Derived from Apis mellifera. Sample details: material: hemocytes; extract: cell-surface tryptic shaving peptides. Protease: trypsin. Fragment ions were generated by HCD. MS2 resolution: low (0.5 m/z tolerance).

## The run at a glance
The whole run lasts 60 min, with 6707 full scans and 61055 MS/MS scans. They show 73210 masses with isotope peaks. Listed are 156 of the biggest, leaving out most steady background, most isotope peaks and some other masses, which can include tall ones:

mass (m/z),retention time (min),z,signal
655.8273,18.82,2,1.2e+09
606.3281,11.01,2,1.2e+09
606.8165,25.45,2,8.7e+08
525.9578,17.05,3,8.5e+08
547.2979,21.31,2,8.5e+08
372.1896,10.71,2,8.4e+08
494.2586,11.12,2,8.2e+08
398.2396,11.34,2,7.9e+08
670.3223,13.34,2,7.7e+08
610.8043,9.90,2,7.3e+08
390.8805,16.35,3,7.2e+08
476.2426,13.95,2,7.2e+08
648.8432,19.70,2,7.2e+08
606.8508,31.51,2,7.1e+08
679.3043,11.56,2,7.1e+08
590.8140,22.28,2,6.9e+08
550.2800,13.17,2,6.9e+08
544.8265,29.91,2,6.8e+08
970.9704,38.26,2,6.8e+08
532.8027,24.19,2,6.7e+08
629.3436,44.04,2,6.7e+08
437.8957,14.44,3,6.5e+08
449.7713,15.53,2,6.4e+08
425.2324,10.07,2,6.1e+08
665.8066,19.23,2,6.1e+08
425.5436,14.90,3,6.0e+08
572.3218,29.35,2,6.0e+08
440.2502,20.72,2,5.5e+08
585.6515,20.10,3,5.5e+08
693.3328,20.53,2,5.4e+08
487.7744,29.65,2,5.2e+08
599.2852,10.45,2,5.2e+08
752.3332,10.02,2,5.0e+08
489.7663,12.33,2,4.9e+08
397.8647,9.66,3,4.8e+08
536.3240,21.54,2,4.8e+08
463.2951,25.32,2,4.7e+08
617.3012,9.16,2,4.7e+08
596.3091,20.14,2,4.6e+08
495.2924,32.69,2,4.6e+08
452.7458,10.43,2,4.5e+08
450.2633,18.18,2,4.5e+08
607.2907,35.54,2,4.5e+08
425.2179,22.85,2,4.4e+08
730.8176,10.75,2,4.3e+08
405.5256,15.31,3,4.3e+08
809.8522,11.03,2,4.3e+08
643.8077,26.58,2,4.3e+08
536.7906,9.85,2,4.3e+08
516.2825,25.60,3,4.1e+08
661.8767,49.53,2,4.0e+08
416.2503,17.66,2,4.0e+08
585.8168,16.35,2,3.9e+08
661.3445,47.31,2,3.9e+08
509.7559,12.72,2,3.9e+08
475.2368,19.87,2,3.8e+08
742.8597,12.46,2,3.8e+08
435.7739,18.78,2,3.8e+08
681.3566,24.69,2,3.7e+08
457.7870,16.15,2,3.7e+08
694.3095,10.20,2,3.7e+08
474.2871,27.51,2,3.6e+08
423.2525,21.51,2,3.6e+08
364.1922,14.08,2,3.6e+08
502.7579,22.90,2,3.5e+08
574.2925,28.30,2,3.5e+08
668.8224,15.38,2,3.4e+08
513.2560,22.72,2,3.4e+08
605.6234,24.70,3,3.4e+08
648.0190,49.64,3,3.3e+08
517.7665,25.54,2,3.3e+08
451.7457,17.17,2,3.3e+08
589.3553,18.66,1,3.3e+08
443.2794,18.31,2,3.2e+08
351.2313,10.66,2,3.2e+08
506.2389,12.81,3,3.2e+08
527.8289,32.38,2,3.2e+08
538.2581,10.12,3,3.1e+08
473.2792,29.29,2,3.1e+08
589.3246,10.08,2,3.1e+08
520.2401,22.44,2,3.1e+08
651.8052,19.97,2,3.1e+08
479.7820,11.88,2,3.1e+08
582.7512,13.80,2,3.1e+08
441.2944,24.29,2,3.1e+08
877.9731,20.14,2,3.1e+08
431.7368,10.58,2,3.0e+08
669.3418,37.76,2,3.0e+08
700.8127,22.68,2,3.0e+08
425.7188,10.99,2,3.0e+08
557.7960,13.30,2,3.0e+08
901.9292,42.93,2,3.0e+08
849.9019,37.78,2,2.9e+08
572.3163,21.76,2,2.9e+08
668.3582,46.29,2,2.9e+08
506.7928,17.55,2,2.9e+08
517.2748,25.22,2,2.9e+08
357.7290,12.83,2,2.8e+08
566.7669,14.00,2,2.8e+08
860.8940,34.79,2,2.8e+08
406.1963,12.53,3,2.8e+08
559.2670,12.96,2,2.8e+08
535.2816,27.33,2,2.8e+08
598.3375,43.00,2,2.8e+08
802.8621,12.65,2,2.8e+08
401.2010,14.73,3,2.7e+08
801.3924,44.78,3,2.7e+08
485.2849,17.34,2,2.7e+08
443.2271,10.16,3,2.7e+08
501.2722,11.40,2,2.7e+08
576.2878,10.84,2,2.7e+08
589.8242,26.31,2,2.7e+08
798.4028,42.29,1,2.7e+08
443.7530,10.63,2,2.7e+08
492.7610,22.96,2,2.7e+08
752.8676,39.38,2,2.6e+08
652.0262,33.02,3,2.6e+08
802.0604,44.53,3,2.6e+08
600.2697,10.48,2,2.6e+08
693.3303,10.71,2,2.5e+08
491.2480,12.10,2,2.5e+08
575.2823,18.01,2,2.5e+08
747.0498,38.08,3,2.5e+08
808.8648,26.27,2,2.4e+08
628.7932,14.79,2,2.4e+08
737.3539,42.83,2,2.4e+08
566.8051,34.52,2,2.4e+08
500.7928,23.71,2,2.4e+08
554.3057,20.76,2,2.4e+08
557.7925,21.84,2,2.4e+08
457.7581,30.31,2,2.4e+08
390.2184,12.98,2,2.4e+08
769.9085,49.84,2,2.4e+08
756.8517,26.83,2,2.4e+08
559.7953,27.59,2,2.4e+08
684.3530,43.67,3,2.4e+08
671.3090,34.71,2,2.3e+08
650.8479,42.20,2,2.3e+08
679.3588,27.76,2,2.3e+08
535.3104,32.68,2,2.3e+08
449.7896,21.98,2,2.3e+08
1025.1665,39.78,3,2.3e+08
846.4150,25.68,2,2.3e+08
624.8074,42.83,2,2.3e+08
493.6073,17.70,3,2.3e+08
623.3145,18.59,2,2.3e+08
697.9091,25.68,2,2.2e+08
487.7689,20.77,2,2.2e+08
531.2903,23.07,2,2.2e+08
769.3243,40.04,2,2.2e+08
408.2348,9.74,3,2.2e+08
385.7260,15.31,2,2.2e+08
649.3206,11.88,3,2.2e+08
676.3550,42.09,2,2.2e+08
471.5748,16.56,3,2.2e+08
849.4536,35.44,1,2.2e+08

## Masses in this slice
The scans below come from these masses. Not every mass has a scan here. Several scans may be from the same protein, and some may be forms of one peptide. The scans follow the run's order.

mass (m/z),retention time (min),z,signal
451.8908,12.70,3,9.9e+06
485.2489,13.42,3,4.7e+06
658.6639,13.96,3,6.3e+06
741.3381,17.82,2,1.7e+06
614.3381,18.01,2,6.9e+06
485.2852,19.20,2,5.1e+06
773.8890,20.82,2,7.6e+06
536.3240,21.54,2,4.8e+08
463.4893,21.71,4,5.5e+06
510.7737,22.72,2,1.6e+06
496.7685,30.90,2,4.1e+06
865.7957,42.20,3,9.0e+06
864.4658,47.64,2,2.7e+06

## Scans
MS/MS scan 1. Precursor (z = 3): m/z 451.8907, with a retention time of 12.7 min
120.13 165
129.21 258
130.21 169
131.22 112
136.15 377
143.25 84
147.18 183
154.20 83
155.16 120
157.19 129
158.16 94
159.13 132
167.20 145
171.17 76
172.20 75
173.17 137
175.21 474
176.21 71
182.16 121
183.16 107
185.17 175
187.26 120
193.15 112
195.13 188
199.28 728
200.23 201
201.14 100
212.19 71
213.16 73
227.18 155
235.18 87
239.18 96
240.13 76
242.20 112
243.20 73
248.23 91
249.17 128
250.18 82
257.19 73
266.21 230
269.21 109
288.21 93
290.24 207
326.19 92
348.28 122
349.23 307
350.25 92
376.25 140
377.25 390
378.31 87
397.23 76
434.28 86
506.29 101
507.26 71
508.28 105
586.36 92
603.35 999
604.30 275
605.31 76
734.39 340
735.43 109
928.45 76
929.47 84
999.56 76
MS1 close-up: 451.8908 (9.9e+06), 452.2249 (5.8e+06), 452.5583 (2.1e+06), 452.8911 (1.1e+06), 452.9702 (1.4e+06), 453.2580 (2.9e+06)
Peptide candidates:
#1 LLQAGHMPSEDR (prob. 0.99)
Source protein: Probable U2 small nuclear ribonucleoprotein A' (412064, A0A7M7R9K0)
Fragment annotation:
mz,ion
603.35,y5
199.28,a2
175.21,y1
734.39,y6
604.30,y5+i
290.24,y2
227.18,b2
376.25,b7^2
157.19,y1-18
735.43,y6+i
506.29,y4
928.45,y8
999.56,y9

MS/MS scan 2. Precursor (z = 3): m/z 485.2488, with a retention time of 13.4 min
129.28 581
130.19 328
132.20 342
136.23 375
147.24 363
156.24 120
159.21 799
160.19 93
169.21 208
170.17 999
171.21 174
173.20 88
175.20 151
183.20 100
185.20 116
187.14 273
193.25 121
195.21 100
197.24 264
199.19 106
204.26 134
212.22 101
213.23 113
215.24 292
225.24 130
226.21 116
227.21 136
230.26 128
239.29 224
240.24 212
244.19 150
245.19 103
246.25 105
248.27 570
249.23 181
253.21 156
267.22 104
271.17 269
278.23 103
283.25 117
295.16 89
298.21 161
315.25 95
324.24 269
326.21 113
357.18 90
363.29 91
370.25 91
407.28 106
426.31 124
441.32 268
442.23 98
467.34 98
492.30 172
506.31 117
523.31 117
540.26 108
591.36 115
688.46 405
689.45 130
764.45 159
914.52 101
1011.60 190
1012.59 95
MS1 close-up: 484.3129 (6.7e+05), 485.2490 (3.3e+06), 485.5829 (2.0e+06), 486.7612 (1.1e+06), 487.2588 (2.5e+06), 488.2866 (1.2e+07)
Peptide candidates:
#1 WQKPPEPVEDTK (prob. 0.99)
Source protein: 28S ribosomal protein S27, mitochondrial (LOC726673, A0A7M7GMS5)
Fragment annotation:
mz,ion
159.21,immonium W
129.28,y1-18
248.27,y2
688.46,y6
147.24,y1
1011.60,y9
492.30,y4
298.21,b2-17
689.45,y6+i
230.26,y2-18
426.31,b3-17
506.31,y9^2
523.31,b4-17
591.36,y5
914.52,y8
315.25,b2
1012.59,y9+i
363.29,y3

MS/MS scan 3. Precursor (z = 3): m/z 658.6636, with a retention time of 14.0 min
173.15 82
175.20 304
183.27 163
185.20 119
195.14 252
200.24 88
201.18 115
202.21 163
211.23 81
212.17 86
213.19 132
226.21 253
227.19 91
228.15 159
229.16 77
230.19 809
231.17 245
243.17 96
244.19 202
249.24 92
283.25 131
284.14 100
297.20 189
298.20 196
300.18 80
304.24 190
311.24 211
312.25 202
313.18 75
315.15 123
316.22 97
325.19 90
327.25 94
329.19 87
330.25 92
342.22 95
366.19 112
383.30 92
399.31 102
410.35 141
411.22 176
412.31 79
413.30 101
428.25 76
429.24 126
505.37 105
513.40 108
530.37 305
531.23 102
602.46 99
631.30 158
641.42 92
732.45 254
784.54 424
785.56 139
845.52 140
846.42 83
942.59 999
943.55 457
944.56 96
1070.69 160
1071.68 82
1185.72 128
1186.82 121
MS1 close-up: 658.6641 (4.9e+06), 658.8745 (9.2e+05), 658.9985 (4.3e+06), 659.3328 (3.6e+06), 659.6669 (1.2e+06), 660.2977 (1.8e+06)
Peptide candidates:
#1 TQNSGTSIDKPLTTPEER (prob. 0.99)
Source protein: Probable U2 small nuclear ribonucleoprotein A' (412064, A0A7M7R9K0)
Fragment annotation:
mz,ion
942.59,y8
230.19,b2
943.55,y8+i
530.37,y4
175.20,y1
732.45,y6
304.24,y2
202.21,a2
1070.69,y9
631.30,y5
845.52,y7
213.19,b2-17
1185.72,y10
1186.82,y10+i
531.23,y4+i
413.30,b4-18
327.25,b3-17
212.17,b2-18
846.42,y7+i
1071.68,y9+i

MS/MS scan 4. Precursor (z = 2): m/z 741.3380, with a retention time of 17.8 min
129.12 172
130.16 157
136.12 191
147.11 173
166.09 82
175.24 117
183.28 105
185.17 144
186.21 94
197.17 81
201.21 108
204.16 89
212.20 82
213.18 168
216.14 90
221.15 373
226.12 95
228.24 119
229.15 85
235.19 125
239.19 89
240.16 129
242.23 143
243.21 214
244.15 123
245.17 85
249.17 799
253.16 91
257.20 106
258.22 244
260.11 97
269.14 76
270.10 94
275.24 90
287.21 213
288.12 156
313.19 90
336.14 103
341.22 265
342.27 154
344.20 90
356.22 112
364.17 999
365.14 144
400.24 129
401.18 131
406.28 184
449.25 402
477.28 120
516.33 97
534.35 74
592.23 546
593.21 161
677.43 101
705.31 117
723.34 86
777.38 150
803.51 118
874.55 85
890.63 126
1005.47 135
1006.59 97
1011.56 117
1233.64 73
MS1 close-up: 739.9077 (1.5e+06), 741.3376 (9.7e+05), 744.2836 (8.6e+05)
Peptide candidates:
#1 [-17.0265]-QHDIDINEQMQK (prob. 0.99)
Source protein: 28S ribosomal protein S27, mitochondrial (LOC726673, A0A7M7GMS5)
Fragment annotation:
mz,ion
364.17,b3
249.17,b2
592.23,b5
449.25,a4
221.15,a2
406.28,y3
147.11,y1
129.12,y1-18
593.21,b5+i
777.38,y6
365.14,b3+i
1005.47,y8
477.28,b4
705.31,b6
257.20,y2-18
336.14,a3
1006.59,y8+i
516.33,y4-18
275.24,y2
534.35,y4
1233.64,y10

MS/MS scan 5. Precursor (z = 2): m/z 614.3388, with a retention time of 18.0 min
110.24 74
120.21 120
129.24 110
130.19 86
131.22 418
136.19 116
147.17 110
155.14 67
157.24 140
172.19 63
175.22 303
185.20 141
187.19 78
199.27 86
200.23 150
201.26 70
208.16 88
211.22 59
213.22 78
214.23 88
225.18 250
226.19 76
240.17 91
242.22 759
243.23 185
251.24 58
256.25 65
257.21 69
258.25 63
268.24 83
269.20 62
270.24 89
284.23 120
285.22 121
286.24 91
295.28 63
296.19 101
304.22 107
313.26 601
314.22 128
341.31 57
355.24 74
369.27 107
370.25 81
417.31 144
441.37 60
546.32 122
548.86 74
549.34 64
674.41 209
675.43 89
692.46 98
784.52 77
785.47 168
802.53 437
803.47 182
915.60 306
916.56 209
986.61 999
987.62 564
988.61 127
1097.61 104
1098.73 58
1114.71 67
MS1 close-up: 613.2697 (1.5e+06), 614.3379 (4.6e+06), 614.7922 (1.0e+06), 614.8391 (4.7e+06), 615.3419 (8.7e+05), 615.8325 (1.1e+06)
Peptide candidates:
#1 IQAIQQEIER (prob. 0.99)
Source protein: NHP2-like protein 1 (102655272, A0A7M7GU88)
Fragment annotation:
mz,ion
986.61,y8
242.22,b2
313.26,b3
987.62,y8+i
802.53,y6
915.60,y7
175.22,y1
225.18,b2-17
674.41,y5
916.56,y7+i
803.47,y6+i
785.47,y6-17
417.31,y3
157.24,y1-18
546.32,y4
285.22,a3
304.22,y2
1097.61,y9-17
296.19,b3-17
675.43,y5+i
214.23,a2
784.52,y6-18
548.86,y9-18^2
1114.71,y9
295.28,b3-18
1098.73,y9-17+i

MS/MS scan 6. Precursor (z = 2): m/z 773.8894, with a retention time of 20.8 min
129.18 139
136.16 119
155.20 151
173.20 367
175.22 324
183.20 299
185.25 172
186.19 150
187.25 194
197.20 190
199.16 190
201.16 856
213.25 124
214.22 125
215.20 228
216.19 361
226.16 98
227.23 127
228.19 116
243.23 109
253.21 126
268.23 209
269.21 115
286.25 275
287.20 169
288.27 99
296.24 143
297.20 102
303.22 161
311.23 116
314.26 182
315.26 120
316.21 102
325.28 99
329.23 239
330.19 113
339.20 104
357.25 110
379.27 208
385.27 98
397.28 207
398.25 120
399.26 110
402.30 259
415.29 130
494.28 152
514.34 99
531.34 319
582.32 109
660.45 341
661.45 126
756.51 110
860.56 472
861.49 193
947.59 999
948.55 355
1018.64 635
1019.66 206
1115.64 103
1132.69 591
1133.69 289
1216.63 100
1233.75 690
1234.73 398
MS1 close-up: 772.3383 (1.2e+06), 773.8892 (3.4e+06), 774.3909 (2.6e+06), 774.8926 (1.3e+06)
Peptide candidates:
#1 EAITNASSLEEVQR (prob. 0.99)
Source protein: Probable U2 small nuclear ribonucleoprotein A' (412064, A0A7M7R9K0)
Fragment annotation:
mz,ion
947.59,y8
201.16,b2
1233.75,y11
1018.64,y9
1132.69,y10
860.56,y7
1234.73,y11+i
173.20,a2
948.55,y8+i
660.45,y5
175.22,y1
531.34,y4
183.20,b2-18
1133.69,y10+i
286.25,a3 or y2-17
402.30,y3
397.28,b4-18
1019.66,y9+i
861.49,y7+i
314.26,b3
303.22,y2
296.24,b3-18
415.29,b4
661.45,y5+i
756.51,y6-17 or b8-18
582.32,b6-18
1115.64,y10-17
514.34,y4-17
385.27,y3-17

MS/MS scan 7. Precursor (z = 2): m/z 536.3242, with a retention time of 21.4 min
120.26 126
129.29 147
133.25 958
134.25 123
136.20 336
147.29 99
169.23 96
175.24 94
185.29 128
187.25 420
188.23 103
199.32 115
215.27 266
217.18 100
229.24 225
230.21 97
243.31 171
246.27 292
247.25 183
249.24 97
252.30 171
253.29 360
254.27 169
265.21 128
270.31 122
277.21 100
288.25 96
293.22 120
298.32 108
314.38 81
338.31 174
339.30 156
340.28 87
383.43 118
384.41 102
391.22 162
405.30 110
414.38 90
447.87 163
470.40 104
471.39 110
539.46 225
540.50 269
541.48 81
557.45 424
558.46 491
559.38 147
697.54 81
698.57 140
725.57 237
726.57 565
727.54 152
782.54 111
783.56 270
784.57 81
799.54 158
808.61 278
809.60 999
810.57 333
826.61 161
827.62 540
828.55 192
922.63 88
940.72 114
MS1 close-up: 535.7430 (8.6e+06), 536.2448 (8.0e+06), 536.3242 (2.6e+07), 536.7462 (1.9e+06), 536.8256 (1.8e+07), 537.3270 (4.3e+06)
Peptide candidates: unidentified

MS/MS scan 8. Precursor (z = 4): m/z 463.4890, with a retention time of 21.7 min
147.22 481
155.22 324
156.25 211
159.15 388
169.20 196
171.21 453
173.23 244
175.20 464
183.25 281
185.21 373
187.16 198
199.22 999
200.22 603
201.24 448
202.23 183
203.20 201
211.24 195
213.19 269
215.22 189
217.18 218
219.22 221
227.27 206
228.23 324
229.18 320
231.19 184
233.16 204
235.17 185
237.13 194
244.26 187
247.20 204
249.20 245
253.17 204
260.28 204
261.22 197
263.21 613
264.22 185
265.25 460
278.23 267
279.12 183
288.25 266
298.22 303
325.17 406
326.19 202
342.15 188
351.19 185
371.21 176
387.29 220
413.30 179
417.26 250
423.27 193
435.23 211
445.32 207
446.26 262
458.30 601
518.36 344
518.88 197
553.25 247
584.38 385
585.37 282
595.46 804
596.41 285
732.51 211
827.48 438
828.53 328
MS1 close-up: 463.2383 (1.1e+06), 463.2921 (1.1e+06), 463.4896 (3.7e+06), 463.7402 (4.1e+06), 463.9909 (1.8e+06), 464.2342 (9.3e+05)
Peptide candidates:
#1 SAETSNILDSTHHAVIR (prob. 0.99)
Source protein: 28S ribosomal protein S27, mitochondrial (LOC726673, A0A7M7GMS5)
Fragment annotation:
mz,ion
595.46,y5
458.30,y4
175.20,y1
159.15,b2
518.36,y9^2
596.41,y5+i
288.25,y2 or b3
387.29,y3
732.51,y6
260.28,a3
371.21,b4-18

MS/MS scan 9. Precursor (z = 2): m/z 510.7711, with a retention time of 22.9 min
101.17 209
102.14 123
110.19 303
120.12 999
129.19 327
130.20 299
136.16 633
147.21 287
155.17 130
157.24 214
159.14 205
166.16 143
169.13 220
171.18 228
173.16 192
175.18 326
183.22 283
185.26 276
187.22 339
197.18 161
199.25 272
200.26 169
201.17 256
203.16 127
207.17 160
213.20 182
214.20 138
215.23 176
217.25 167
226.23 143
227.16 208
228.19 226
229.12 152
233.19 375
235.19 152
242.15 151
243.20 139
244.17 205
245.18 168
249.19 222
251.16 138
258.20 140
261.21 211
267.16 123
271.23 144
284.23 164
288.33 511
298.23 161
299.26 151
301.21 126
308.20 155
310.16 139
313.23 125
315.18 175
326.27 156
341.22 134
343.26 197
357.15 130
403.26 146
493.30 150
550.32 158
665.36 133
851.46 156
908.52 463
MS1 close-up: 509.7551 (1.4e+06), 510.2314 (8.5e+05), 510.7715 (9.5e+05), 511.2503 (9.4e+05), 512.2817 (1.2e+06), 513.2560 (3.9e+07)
Peptide candidates: unidentified

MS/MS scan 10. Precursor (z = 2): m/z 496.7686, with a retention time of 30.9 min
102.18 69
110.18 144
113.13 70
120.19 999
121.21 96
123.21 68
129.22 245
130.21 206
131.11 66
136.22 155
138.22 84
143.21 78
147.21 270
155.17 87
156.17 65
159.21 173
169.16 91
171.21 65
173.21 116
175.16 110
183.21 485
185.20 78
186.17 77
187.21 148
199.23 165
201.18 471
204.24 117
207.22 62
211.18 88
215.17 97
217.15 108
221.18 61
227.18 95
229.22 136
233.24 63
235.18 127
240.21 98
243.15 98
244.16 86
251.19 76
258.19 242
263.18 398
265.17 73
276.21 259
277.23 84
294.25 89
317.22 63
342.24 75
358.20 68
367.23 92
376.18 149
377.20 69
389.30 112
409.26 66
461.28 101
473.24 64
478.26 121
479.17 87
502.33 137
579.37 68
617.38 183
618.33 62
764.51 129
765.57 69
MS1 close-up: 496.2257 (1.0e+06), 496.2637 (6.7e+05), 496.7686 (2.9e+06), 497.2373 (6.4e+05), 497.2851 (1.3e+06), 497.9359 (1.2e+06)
Peptide candidates:
#1 EVFDLIEK (prob. 0.99)
Source protein: 28S ribosomal protein S27, mitochondrial (LOC726673, A0A7M7GMS5)
Fragment annotation:
mz,ion
120.19,immonium F
201.18,a2
147.21,y1
276.21,y2
129.22,y1-18
258.19,y2-18
617.38,y5
376.18,b3
502.33,y4
229.22,b2
764.51,y6
389.30,y3
211.18,b2-18
765.57,y6+i
102.18,a1
358.20,b3-18
473.24,b4-18
618.33,y5+i

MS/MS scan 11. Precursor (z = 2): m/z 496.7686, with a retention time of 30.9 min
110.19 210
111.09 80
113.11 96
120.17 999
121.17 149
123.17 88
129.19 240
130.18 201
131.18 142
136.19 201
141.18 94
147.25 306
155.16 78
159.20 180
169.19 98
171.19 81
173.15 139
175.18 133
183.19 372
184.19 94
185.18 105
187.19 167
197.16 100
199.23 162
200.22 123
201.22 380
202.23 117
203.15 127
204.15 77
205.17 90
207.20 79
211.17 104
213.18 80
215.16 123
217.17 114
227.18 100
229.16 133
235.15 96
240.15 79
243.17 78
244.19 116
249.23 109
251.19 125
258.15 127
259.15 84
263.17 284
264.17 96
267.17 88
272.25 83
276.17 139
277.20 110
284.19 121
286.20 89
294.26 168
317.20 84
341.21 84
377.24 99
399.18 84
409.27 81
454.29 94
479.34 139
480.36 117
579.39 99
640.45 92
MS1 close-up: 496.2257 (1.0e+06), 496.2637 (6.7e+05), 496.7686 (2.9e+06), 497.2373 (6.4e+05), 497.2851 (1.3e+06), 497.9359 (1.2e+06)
The same precursor as scan 10 and at about the same time. Recurring here: scan 10's b2, y1 and y2.
Peptide candidates:
#1 EVFDLIEK (prob. 0.90)
Source protein: 28S ribosomal protein S27, mitochondrial (LOC726673, A0A7M7GMS5)
Fragment annotation:
mz,ion
120.17,immonium F
201.22,a2
147.25,y1
276.17,y2
229.16,b2
211.17,b2-18

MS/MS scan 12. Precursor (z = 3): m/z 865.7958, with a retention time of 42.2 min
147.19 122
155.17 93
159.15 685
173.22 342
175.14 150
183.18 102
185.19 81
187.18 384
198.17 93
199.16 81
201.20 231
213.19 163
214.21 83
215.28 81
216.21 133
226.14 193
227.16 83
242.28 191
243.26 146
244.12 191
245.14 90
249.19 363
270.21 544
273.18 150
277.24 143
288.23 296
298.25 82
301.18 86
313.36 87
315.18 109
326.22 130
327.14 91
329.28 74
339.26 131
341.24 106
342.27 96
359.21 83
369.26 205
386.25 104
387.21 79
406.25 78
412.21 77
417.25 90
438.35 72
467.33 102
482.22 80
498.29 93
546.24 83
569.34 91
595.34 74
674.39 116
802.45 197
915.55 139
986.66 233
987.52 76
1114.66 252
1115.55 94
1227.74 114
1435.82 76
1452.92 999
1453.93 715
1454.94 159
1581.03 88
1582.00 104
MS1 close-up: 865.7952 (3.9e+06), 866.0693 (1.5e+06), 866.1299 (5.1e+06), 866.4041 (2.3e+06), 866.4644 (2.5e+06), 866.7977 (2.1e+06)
Relative to scan 5, this peptide measures about 1367.70 Da heavier. The peaks in common include that scan's y1, y3, y4, y5, y6, y7, y8 and y9.
Peptide candidates:
#1 SVTVNEGSQLKPQIQAIQQEIER (prob. 0.99)
Source protein: NHP2-like protein 1 (102655272, A0A7M7GU88)
Fragment annotation:
mz,ion
1452.92,y12
1453.93,y12+i
159.15,a2
270.21,b3-18
187.18,b2
288.23,b3
1114.66,y9
986.66,y8
369.26,b4-18
802.45,y6
175.14,y1
915.55,y7
674.39,y5
1227.74,y10
1115.55,y9+i
417.25,y3
1581.03,y13
546.24,y4
987.52,y8+i
1435.82,y12-17

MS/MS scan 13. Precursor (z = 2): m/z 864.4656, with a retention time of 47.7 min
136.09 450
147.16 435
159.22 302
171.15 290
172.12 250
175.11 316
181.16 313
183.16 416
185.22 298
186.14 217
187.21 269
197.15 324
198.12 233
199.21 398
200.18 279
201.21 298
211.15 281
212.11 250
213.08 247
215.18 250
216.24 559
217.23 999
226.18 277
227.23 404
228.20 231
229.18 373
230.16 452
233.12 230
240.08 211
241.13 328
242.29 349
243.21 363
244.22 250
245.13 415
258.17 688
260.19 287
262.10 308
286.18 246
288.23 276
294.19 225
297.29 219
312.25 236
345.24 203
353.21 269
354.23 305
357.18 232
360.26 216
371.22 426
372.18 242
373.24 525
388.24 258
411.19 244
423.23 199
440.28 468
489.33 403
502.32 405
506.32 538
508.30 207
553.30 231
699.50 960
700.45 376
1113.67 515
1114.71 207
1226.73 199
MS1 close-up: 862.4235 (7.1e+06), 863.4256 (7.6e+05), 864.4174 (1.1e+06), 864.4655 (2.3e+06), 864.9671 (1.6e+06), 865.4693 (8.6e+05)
Peptide candidates:
#1 MIQELGDLEPLTQLK (prob. 0.99)
Source protein: Probable U2 small nuclear ribonucleoprotein A' (412064, A0A7M7R9K0)
Fragment annotation:
mz,ion
217.23,a2
699.50,y6
373.24,b3
1113.67,y10
147.16,y1
245.13,b2
502.32,b4
227.23,b2-18
489.33,y4
700.45,y6+i
242.29,y2-18
260.19,y2
388.24,y3
1114.71,y10+i
345.24,a3
1226.73,y11

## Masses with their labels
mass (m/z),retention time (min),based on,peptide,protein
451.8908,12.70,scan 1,LLQAGHMPSEDR,Probable U2 small nuclear ribonucleoprotein A' (A0A7M7R9K0)
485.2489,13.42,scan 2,WQKPPEPVEDTK,"28S ribosomal protein S27, mitochondrial (A0A7M7GMS5)"
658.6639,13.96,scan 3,TQNSGTSIDKPLTTPEER,Probable U2 small nuclear ribonucleoprotein A' (A0A7M7R9K0)
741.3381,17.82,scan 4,[-17.0265]-QHDIDINEQMQK,"28S ribosomal protein S27, mitochondrial (A0A7M7GMS5)"
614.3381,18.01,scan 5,IQAIQQEIER,NHP2-like protein 1 (A0A7M7GU88)
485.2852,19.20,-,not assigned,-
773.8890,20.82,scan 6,EAITNASSLEEVQR,Probable U2 small nuclear ribonucleoprotein A' (A0A7M7R9K0)
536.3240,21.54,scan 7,not assigned,-
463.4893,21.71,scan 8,SAETSNILDSTHHAVIR,"28S ribosomal protein S27, mitochondrial (A0A7M7GMS5)"
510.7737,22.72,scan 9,not assigned,-
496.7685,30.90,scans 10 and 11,EVFDLIEK,"28S ribosomal protein S27, mitochondrial (A0A7M7GMS5)"
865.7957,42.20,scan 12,SVTVNEGSQLKPQIQAIQQEIER,NHP2-like protein 1 (A0A7M7GU88)
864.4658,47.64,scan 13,MIQELGDLEPLTQLK,Probable U2 small nuclear ribonucleoprotein A' (A0A7M7R9K0)

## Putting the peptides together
- Scans 1, 3, 6 and 13: 4 peptides of Probable U2 small nuclear ribonucleoprotein A' (412064, A0A7M7R9K0). These scans cover residues 99-113, 180-197, 202-215 and 219-230 of its 246 residues.
- Scans 2, 4, 8, 10 and 11: 4 peptides of 28S ribosomal protein S27, mitochondrial (LOC726673, A0A7M7GMS5). These scans cover residues 102-118, 200-211, 291-298 and 351-362 of its 455 residues.
- Scans 5 and 12: 2 peptides of NHP2-like protein 1 (102655272, A0A7M7GU88). These scans cover residues 102-124 of its 127 residues.